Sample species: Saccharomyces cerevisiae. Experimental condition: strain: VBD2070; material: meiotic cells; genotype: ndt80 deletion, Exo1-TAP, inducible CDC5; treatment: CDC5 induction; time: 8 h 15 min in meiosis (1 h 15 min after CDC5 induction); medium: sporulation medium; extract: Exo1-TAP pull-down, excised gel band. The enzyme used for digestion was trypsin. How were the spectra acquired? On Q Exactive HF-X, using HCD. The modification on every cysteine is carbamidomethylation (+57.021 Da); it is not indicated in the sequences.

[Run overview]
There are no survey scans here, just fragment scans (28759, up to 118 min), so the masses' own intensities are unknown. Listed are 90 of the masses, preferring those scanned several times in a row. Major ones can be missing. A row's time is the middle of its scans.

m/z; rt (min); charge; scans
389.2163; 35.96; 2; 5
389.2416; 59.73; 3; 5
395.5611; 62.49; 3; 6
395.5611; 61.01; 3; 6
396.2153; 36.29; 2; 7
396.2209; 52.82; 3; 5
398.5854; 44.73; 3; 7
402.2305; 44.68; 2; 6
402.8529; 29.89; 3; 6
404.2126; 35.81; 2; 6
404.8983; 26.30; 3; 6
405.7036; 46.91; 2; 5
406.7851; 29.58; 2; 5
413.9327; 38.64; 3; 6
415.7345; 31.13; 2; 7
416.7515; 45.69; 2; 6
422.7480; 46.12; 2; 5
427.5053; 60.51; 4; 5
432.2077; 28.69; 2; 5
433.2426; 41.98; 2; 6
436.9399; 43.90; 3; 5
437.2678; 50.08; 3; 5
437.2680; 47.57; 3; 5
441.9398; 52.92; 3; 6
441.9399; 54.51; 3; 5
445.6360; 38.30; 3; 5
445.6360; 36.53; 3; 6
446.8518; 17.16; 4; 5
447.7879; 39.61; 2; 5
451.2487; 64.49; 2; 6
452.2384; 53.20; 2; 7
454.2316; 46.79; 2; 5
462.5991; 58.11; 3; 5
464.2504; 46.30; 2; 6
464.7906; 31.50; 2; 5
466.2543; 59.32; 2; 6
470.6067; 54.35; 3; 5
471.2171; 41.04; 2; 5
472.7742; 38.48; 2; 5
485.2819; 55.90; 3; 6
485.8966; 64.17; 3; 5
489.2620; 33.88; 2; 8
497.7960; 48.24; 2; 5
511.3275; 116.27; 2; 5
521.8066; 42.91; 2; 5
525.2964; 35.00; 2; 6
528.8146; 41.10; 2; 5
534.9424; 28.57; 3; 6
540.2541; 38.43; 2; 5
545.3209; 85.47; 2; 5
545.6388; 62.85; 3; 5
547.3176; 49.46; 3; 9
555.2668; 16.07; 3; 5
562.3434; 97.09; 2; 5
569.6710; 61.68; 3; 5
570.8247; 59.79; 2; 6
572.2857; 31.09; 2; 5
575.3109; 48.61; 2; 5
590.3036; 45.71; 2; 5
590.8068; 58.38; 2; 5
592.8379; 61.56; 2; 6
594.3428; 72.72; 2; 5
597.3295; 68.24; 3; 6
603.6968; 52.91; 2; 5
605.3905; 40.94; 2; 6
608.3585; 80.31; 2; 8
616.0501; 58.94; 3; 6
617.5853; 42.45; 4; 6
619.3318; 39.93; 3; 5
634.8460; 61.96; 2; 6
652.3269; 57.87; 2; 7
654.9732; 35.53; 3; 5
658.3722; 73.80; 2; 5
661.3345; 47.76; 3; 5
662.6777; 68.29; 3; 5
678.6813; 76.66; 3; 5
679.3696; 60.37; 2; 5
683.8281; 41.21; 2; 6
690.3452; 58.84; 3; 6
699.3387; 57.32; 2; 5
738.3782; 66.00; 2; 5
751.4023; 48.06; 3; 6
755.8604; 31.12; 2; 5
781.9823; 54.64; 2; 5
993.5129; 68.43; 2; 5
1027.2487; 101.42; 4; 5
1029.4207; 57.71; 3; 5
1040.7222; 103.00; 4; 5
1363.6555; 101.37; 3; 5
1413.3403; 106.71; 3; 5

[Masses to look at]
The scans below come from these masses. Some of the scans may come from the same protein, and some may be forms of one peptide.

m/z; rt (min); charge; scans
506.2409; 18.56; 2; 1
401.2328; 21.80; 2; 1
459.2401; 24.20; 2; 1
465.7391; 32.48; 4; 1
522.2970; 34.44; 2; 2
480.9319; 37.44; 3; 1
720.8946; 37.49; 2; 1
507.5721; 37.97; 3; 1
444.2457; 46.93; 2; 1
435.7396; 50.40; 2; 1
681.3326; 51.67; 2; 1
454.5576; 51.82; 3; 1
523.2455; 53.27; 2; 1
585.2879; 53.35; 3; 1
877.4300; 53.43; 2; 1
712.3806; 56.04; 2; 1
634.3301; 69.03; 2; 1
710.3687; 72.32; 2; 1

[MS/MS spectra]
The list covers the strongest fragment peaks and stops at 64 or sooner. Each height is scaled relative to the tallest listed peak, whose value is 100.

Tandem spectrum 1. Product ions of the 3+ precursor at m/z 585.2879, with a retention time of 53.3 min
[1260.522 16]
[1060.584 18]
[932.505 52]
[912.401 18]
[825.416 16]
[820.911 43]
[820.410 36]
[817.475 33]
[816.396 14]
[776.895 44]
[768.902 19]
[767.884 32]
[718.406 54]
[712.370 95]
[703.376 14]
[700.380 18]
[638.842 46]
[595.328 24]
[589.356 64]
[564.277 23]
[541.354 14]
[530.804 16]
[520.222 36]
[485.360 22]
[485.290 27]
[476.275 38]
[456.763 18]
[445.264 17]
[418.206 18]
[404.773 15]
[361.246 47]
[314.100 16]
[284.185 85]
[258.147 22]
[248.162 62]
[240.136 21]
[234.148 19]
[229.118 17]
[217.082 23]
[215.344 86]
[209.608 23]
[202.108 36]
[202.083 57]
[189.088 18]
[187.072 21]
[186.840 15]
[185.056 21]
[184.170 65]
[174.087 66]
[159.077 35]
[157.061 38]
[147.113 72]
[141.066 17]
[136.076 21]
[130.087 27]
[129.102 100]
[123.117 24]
Potential peptides:
1. NSEFSEKDVELDLTK [99%]
From: DNA mismatch repair protein MSH2 (MSH2, P25847)
What each peak is:
147.113 → y1 +K
248.162 → y2 +T
361.246 → y3 +L
476.275 → y4 +D
589.356 → y5 +L
718.406 → y6 +E
817.475 → y7 +V
932.505 → y8 +D
1060.584 → y9 +K
530.804 → y9++
595.328 → y10++ +E
638.842 → y11++ +S
712.370 → y12++ +F
776.895 → y13++ +E
820.410 → y14++ +S
202.083 → b2 +NS
129.102 → y1-H2O
130.087 → y1-NH3
700.380 → y6-H2O
703.376 → y12-H2O++
767.884 → y13-H2O++
185.056 → b2-NH3
314.100 → b3-NH3
174.087 → a2
189.088 → internal-SE-CO
217.082 → internal-SE
229.118 → internal-VE
240.136 → internal-EK-H2O
258.147 → internal-EK
820.911 → y14++ isotope

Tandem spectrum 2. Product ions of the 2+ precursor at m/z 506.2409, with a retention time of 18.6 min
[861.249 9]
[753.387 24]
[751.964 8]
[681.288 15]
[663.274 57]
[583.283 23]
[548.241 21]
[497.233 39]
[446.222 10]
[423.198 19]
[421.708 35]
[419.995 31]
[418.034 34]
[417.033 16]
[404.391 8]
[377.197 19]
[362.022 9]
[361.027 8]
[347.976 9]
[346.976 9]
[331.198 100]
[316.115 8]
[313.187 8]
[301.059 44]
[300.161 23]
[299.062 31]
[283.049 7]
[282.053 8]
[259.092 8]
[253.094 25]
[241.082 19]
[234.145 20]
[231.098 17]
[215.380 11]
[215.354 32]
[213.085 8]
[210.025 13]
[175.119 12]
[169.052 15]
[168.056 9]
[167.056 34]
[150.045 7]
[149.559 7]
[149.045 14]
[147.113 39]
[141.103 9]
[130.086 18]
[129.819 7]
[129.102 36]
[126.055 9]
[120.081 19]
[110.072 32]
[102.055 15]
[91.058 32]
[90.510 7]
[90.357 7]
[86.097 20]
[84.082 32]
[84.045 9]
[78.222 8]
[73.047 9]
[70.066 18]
Potential peptides:
1. EEGLHDPSK [99%]
From: DNA mismatch repair protein MSH2 (MSH2, P25847)
What each peak is:
147.113 → y1 +K
234.145 → y2 +S
331.198 → y3 +P
446.222 → y4 +D
583.283 → y5 +H
753.387 → y7 +GL
377.197 → y7++
259.092 → b2 +EE
316.115 → b3 +G
681.288 → b6 +LHD
129.102 → y1-H2O
130.086 → y1-NH3
313.187 → y3-H2O
241.082 → b2-H2O
548.241 → b5-H2O
663.274 → b6-H2O
102.055 → a1
231.098 → a2
497.233 → p-H2O++
213.085 → internal-DP
253.094 → internal-HD
423.198 → internal-GLHD
70.066 → immonium P
84.045 → immonium E-H2O
84.082 → immonium K-NH3
86.097 → immonium L/I
110.072 → immonium H

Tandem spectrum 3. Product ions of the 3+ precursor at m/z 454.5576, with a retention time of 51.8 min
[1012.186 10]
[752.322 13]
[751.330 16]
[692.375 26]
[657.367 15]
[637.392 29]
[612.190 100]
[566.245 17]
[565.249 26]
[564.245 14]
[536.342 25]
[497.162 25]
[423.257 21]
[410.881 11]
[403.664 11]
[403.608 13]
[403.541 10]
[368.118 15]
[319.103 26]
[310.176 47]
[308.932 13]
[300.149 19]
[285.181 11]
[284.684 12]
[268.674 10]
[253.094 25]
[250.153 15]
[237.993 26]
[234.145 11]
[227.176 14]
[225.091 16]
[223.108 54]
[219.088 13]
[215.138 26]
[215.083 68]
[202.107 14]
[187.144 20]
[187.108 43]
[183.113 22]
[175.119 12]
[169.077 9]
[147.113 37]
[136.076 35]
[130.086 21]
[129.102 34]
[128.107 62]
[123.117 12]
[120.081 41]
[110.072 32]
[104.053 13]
Potential peptides:
1. HDDEDITLLYK [99%]
From: DNA mismatch repair protein MSH2 (MSH2, P25847)
What each peak is:
147.113 → y1 +K
310.176 → y2 +Y
423.257 → y3 +L
536.342 → y4 +L
268.674 → y4++
637.392 → y5 +T
253.094 → b2 +HD
368.118 → b3 +D
497.162 → b4 +E
612.190 → b5 +D
129.102 → y1-H2O
130.086 → y1-NH3
110.072 → immonium H
136.076 → immonium Y

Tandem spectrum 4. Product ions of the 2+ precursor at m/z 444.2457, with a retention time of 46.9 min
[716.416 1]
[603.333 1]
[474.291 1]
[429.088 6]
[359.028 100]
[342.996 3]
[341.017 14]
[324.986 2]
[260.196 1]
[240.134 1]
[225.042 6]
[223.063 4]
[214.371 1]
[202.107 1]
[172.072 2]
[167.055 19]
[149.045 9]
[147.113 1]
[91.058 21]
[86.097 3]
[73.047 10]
Potential peptides:
1. GNLEDVLK [90%]
From: DNA mismatch repair protein MSH2 (MSH2, P25847)
What each peak is:
147.113 → y1 +K
260.196 → y2 +L
474.291 → y4 +DV
603.333 → y5 +E
716.416 → y6 +L
172.072 → b2 +GN
86.097 → immonium L/I

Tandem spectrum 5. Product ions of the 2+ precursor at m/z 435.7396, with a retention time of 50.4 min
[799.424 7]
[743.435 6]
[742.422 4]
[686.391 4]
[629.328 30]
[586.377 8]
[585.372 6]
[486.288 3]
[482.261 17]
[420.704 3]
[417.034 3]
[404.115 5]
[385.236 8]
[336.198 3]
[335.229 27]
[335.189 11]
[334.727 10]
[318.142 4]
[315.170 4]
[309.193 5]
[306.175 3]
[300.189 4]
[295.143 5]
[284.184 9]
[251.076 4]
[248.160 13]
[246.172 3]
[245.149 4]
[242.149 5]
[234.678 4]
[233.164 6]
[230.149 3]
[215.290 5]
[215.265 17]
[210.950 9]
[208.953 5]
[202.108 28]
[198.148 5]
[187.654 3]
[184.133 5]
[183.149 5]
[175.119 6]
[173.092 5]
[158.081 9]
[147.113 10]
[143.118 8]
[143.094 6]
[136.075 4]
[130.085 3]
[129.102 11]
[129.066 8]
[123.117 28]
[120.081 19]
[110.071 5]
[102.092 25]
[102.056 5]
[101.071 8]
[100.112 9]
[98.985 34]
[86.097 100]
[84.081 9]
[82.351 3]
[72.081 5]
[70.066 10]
Potential peptides:
1. AGIFFSTK [99%]
From: DNA mismatch repair protein MSH2 (MSH2, P25847)
What each peak is:
147.113 → y1 +K
248.160 → y2 +T
335.189 → y3 +S
482.261 → y4 +F
629.328 → y5 +F
315.170 → y5++
129.066 → b2 +AG
242.149 → b3 +I
129.102 → y1-H2O
130.085 → y1-NH3
230.149 → y2-H2O
101.071 → a2
84.081 → immonium K-NH3
86.097 → immonium L/I
120.081 → immonium F

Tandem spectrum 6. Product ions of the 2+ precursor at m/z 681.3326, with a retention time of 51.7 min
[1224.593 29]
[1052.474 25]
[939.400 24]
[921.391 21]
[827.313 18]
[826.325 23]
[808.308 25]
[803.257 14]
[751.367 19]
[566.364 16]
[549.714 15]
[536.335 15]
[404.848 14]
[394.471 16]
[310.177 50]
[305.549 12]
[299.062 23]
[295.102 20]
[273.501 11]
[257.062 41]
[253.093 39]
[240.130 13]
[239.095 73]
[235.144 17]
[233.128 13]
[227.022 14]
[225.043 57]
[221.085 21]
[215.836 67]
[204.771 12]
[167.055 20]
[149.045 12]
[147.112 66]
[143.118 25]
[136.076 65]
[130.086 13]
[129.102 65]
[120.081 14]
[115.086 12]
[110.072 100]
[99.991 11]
The same neutral mass as scan 3, at another charge and at about the same time. Shared peaks include scan 3's b2, y1, y2 and y4.
Potential peptides:
1. HDDEDITLLYK [99%]
From: DNA mismatch repair protein MSH2 (MSH2, P25847)
What each peak is:
147.112 → y1 +K
310.177 → y2 +Y
536.335 → y4 +LL
1224.593 → y10
253.093 → b2 +HD
826.325 → b7
939.400 → b8 +L
1052.474 → b9 +L
129.102 → y1-H2O
130.086 → y1-NH3
808.308 → b7-H2O
921.391 → b8-H2O
110.072 → immonium H
136.076 → immonium Y

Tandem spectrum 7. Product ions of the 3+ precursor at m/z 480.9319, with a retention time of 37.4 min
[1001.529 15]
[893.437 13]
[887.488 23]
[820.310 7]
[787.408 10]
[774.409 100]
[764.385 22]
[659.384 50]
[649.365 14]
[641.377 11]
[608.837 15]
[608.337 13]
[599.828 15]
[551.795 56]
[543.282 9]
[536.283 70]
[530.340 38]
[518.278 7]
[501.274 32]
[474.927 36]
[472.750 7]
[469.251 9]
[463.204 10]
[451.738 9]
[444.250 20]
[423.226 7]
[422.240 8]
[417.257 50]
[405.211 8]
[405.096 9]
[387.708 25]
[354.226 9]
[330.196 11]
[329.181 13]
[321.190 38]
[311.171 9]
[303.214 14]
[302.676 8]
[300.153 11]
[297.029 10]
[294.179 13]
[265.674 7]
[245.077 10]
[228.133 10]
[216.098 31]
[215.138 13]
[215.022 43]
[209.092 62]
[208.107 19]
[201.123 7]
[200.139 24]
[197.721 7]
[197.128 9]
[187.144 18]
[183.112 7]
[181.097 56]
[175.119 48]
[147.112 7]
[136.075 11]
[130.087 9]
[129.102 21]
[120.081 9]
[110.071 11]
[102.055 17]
Potential peptides:
1. QPLTNIDEINKR [99%]
From: DNA mismatch repair protein MSH2 (MSH2, P25847)
What each peak is:
175.119 → y1 +R
303.214 → y2 +K
417.257 → y3 +N
530.340 → y4 +I
265.674 → y4++
659.384 → y5 +E
330.196 → y5++
774.409 → y6 +D
387.708 → y6++
887.488 → y7 +I
444.250 → y7++
1001.529 → y8 +N
501.274 → y8++
551.795 → y9++ +T
608.337 → y10++ +L
641.377 → y5-H2O
543.282 → y9-NH3++
599.828 → y10-NH3++
208.107 → b2-H2O
209.092 → b2-NH3
321.190 → b3-H2O
422.240 → b4-H2O
423.226 → b4-NH3
536.283 → b5-H2O
649.365 → b6-H2O
764.385 → b7-H2O
893.437 → b8-H2O
474.927 → p-H2O+++
187.144 → internal-LT-CO
197.128 → internal-LT-H2O
200.139 → internal-NI-CO
215.138 → internal-LT
216.098 → internal-TN
228.133 → internal-NI
245.077 → internal-DE
311.171 → internal-LTN-H2O
329.181 → internal-LTN
102.055 → immonium E
608.837 → y10++ isotope

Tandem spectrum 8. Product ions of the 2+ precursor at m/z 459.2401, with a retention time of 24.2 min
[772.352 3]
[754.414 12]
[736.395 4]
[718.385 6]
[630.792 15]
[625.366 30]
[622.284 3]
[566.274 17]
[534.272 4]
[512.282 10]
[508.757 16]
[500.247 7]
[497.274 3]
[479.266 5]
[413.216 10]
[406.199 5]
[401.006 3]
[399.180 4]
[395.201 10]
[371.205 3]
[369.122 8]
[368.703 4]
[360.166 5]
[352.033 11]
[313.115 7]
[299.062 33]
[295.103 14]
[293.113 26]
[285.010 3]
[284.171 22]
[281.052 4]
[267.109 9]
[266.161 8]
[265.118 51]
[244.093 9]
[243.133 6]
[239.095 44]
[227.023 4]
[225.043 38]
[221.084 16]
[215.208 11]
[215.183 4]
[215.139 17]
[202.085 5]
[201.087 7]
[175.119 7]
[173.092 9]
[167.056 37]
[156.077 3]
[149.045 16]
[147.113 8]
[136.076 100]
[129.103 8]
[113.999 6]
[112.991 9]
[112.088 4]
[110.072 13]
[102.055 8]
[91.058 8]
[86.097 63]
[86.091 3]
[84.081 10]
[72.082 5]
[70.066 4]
Potential peptides:
1. YELVEHK [99%]
From: DNA mismatch repair protein MSH2 (MSH2, P25847)
What each peak is:
147.113 → y1 +K
284.171 → y2 +H
413.216 → y3 +E
512.282 → y4 +V
625.366 → y5 +L
754.414 → y6 +E
293.113 → b2 +YE
406.199 → b3 +L
129.103 → y1-H2O
266.161 → y2-H2O
395.201 → y3-H2O
736.395 → y6-H2O
368.703 → y6-H2O++
265.118 → a2
215.139 → internal-EL-CO
243.133 → internal-EL
267.109 → internal-EH
479.266 → internal-LVEH
72.082 → immonium V
84.081 → immonium K-NH3
86.097 → immonium L/I
102.055 → immonium E
110.072 → immonium H
136.076 → immonium Y

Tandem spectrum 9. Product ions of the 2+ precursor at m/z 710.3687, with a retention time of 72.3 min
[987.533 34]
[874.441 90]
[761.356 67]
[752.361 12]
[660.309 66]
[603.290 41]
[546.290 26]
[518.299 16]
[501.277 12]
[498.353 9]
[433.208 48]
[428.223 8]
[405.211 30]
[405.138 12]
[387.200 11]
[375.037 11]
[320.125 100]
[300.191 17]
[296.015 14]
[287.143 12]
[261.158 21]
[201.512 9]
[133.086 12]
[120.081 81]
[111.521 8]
Potential peptides:
1. GDFLIITGPNMGGK [99%]
From: DNA mismatch repair protein MSH2 (MSH2, P25847)
What each peak is:
261.158 → y3 +GGK
603.290 → y6 +PNM
660.309 → y7 +G
761.356 → y8 +T
874.441 → y9 +I
987.533 → y10 +I
320.125 → b3 +GDF
433.208 → b4 +L
546.290 → b5 +I
405.211 → a4
518.299 → a5
120.081 → immonium F

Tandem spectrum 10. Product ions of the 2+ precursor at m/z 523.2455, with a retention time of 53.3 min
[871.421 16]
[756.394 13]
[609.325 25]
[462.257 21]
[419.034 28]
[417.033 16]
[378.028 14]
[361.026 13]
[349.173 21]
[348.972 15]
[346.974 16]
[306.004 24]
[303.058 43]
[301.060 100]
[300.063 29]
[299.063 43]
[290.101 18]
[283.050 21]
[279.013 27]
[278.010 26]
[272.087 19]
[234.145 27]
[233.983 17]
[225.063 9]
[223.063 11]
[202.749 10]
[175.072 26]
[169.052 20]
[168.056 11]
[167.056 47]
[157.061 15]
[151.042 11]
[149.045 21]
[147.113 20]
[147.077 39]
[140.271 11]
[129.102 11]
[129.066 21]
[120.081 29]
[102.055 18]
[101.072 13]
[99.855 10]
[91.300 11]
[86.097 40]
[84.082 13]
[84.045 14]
Potential peptides:
1. SSDFFLDSK [99%]
From: Regulator of the glycerol channel 1 (RGC1, Q06108)
What each peak is:
147.113 → y1 +K
234.145 → y2 +S
349.173 → y3 +D
462.257 → y4 +L
609.325 → y5 +F
756.394 → y6 +F
871.421 → y7 +D
175.072 → b2 +SS
290.101 → b3 +D
129.102 → y1-H2O
157.061 → b2-H2O
272.087 → b3-H2O
147.077 → a2
84.082 → immonium K-NH3
86.097 → immonium L/I
120.081 → immonium F

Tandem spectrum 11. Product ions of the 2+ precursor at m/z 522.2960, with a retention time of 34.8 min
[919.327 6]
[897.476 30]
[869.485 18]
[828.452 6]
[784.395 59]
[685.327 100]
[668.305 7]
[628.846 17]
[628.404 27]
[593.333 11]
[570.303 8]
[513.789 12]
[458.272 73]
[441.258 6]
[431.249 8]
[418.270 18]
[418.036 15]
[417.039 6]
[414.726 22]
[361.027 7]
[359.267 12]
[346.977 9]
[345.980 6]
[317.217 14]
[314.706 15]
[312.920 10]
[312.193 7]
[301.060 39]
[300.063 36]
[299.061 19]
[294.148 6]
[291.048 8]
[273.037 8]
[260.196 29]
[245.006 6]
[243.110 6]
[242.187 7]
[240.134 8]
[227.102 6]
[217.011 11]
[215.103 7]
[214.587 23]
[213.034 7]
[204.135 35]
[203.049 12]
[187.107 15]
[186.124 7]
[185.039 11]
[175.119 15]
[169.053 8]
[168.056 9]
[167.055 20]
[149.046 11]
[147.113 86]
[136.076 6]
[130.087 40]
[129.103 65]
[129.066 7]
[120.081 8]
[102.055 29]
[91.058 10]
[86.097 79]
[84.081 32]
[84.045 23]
Potential peptides:
1. RGNLEDVLK [85%]
2. another sequence or form [15%]
From: DNA mismatch repair protein MSH2 (MSH2, P25847)
What each peak is:
147.113 → y1 +K
260.196 → y2 +L
359.267 → y3 +V
441.258 → b4
570.303 → b5 +E
685.327 → b6 +D
784.395 → b7 +V
897.476 → b8 +L
129.103 → y1-H2O
130.087 → y1-NH3
242.187 → y2-H2O
869.485 → y8-H2O
668.305 → b6-NH3
513.789 → p-NH3++
84.045 → immonium E-H2O
84.081 → immonium K-NH3
86.097 → immonium L/I
102.055 → immonium E

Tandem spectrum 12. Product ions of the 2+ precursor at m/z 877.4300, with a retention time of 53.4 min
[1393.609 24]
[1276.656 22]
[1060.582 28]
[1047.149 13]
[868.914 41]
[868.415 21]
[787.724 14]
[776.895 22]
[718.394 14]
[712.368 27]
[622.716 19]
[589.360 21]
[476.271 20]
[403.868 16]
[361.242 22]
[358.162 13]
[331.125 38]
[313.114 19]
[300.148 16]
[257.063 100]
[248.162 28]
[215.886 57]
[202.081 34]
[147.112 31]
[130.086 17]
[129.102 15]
Same neutral mass as scan 1, at another charge and at about the same time. Shared peaks include that scan's y2, y3, y4, y5, y6, y9, y12++ and y13++.
Potential peptides:
1. NSEFSEKDVELDLTK [99%]
From: DNA mismatch repair protein MSH2 (MSH2, P25847)
What each peak is:
147.112 → y1 +K
248.162 → y2 +T
361.242 → y3 +L
476.271 → y4 +D
589.360 → y5 +L
718.394 → y6 +E
1060.582 → y9 +KDV
1276.656 → y11 +SE
712.368 → y12++ +F
776.895 → y13++ +E
202.081 → b2 +NS
331.125 → b3 +E
1393.609 → b12
129.102 → y1-H2O
130.086 → y1-NH3
313.114 → b3-H2O
868.415 → p-H2O++
868.914 → p-NH3++
358.162 → internal-ELD

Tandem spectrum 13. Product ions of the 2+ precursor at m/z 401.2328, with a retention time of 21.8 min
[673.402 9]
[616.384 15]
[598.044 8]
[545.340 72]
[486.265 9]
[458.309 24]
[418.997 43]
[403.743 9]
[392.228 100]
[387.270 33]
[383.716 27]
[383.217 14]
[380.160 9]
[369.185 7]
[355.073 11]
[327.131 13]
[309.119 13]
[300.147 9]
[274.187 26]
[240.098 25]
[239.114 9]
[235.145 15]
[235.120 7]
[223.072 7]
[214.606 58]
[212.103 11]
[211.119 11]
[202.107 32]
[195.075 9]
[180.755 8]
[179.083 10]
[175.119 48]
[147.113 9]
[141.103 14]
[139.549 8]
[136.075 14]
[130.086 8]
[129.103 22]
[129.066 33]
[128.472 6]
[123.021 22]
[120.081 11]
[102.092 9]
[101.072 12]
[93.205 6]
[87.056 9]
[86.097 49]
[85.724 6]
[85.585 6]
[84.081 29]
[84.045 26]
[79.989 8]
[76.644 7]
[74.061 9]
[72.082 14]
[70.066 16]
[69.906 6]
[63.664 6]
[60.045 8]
Potential peptides:
1. QQSALVR [98%]
From: DNA mismatch repair protein MSH2 (MSH2, P25847)
What each peak is:
175.119 → y1 +R
274.187 → y2 +V
387.270 → y3 +L
458.309 → y4 +A
545.340 → y5 +S
673.402 → y6 +Q
239.114 → b2-H2O
240.098 → b2-NH3
327.131 → b3-NH3
101.072 → a1
392.228 → p-H2O++
60.045 → immonium S
72.082 → immonium V
84.045 → immonium Q-NH3
86.097 → immonium L/I

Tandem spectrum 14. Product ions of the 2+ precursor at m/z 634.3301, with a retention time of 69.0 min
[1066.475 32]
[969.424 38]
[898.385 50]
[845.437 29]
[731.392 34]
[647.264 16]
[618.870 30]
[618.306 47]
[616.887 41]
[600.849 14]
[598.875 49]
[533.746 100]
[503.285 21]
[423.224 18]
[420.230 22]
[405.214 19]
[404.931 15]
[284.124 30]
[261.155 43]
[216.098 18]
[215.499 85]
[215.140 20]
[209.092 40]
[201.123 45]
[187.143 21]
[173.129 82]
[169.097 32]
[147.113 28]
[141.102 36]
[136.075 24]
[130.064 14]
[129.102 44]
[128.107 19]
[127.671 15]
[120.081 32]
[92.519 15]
Potential peptides:
1. (-17.03)-QPLTNIDEINK [99%]
From: DNA mismatch repair protein MSH2 (MSH2, P25847)
What each peak is:
147.113 → y1 +K
261.155 → y2 +N
503.285 → y4 +EI
618.306 → y5 +D
731.392 → y6 +I
845.437 → y7 +N
209.092 → b2 +(-17.03)-QP
423.224 → b4 +LT
129.102 → y1-H2O
405.214 → b4-H2O

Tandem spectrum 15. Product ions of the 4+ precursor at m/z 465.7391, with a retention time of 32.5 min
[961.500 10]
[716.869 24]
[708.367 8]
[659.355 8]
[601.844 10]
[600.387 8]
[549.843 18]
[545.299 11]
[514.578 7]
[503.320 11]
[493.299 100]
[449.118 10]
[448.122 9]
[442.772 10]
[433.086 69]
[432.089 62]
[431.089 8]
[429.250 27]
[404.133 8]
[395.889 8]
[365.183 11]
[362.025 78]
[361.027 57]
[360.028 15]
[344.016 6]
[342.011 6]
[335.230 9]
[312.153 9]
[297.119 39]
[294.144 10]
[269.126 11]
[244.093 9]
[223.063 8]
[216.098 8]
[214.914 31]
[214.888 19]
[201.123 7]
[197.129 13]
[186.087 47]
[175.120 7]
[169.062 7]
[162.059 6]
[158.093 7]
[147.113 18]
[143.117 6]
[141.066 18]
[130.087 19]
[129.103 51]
Potential peptides:
1. ANELDDLKTNNEDLKK [99%]
From: DNA mismatch repair protein MSH2 (MSH2, P25847)
What each peak is:
147.113 → y1 +K
503.320 → y4 +DLK
961.500 → y8
545.299 → y9++ +K
601.844 → y10++ +L
659.355 → y11++ +D
716.869 → y12++ +D
186.087 → b2 +AN
129.103 → y1-H2O
130.087 → y1-NH3
169.062 → b2-NH3
297.119 → b3-H2O
158.093 → a2

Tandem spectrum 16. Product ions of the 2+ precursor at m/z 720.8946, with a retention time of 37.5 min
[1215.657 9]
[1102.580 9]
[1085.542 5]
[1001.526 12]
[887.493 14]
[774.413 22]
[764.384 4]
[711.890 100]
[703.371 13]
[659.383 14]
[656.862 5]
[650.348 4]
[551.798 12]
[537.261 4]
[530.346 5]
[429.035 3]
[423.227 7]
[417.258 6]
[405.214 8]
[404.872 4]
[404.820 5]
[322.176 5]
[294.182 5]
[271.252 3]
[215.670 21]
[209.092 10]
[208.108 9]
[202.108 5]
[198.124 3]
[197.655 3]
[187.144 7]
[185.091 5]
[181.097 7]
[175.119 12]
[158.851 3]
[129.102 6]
Same neutral mass as scan 7, at another charge and at about the same time. Shared peaks include that scan's y1, y3, y4, y5, y6, y7, y8 and y9++.
Potential peptides:
1. QPLTNIDEINKR [99%]
From: DNA mismatch repair protein MSH2 (MSH2, P25847)
What each peak is:
175.119 → y1 +R
417.258 → y3 +NK
530.346 → y4 +I
659.383 → y5 +E
774.413 → y6 +D
887.493 → y7 +I
1001.526 → y8 +N
1102.580 → y9 +T
551.798 → y9++
1215.657 → y10 +L
656.862 → y11++ +P
1085.542 → y9-NH3
208.108 → b2-H2O
209.092 → b2-NH3
322.176 → b3-NH3
423.227 → b4-NH3
537.261 → b5-NH3
650.348 → b6-NH3
764.384 → b7-H2O
198.124 → a2
711.890 → p-H2O++

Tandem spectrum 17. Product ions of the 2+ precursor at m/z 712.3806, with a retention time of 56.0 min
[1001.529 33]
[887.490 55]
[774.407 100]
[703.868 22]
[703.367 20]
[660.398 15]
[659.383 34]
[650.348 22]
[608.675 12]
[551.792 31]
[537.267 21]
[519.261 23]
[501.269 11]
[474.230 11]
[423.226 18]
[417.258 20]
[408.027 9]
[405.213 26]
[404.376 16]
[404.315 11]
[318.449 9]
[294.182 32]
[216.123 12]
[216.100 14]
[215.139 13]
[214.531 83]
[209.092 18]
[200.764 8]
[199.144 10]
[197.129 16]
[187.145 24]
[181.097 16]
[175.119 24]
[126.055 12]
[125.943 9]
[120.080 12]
Against scan 7, the neutral mass is about 17.03 Da lighter. Shared peaks include that scan's y1, y3, y5, y6, y7, y8, y8++ and y9++.
Potential peptides:
1. (-17.03)-QPLTNIDEINKR [99%]
From: DNA mismatch repair protein MSH2 (MSH2, P25847)
What each peak is:
175.119 → y1 +R
417.258 → y3 +NK
659.383 → y5 +EI
774.407 → y6 +D
887.490 → y7 +I
1001.529 → y8 +N
501.269 → y8++
551.792 → y9++ +T
209.092 → b2 +(-17.03)-QP
423.226 → b4 +LT
537.267 → b5 +N
650.348 → b6 +I
405.213 → b4-H2O
519.261 → b5-H2O
181.097 → a2
294.182 → a3
703.367 → p-H2O++
703.868 → p-NH3++
187.145 → internal-LT-CO
197.129 → internal-LT-H2O
215.139 → internal-LT
216.100 → internal-TN

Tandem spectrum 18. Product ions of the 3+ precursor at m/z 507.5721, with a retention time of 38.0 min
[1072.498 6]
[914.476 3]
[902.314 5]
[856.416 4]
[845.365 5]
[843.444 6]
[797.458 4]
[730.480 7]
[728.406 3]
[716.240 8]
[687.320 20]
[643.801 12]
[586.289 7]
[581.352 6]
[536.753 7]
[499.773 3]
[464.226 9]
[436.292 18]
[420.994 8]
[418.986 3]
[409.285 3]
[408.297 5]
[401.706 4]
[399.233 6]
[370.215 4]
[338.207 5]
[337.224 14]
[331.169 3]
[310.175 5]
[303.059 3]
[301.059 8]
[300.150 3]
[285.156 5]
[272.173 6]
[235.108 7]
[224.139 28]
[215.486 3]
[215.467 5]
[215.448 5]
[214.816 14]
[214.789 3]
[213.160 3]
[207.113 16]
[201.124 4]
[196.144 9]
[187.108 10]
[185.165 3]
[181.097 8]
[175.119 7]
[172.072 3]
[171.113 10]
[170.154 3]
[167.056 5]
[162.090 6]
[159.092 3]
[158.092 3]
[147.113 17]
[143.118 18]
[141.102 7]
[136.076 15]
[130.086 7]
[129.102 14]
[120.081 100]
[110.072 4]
Potential peptides:
1. FSDVSEERNFYK [98%]
From: DNA mismatch repair protein MSH2 (MSH2, P25847)
What each peak is:
147.113 → y1 +K
310.175 → y2 +Y
856.416 → y6
1072.498 → y8 +SE
536.753 → y8++
586.289 → y9++ +V
643.801 → y10++ +D
687.320 → y11++ +S
235.108 → b2 +FS
129.102 → y1-H2O
130.086 → y1-NH3
207.113 → a2
120.081 → immonium F
136.076 → immonium Y

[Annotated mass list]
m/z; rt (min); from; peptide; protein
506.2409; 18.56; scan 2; EEGLHDPSK; MSH2
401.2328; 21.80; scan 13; QQSALVR; MSH2
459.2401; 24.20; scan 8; YELVEHK; MSH2
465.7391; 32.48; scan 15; ANELDDLKTNNEDLKK; MSH2
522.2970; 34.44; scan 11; RGNLEDVLK; MSH2
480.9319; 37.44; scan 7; QPLTNIDEINKR; MSH2
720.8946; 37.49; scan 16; QPLTNIDEINKR; MSH2
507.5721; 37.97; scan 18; FSDVSEERNFYK; MSH2
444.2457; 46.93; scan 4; GNLEDVLK; MSH2
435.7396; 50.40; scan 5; AGIFFSTK; MSH2
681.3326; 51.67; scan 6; HDDEDITLLYK; MSH2
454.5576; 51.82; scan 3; HDDEDITLLYK; MSH2
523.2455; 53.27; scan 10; SSDFFLDSK; RGC1
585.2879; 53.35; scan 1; NSEFSEKDVELDLTK; MSH2
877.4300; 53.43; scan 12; NSEFSEKDVELDLTK; MSH2
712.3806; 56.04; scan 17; (-17.03)-QPLTNIDEINKR; MSH2
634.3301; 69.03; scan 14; (-17.03)-QPLTNIDEINK; MSH2
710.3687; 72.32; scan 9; GDFLIITGPNMGGK; MSH2

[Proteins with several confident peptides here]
- Scans 1, 2, 3, 4, 5, 6, 7, 8, 9, 11, 12, 13, 14, 15, 16, 17 and 18: 13 peptides of DNA mismatch repair protein MSH2 (MSH2, P25847). These scans cover residues 10-21, 229-243, 284-290, 360-371, 409-417, 565-572, 591-597, 681-694, 834-844, 876-891 and 919-927 of its 964 residues.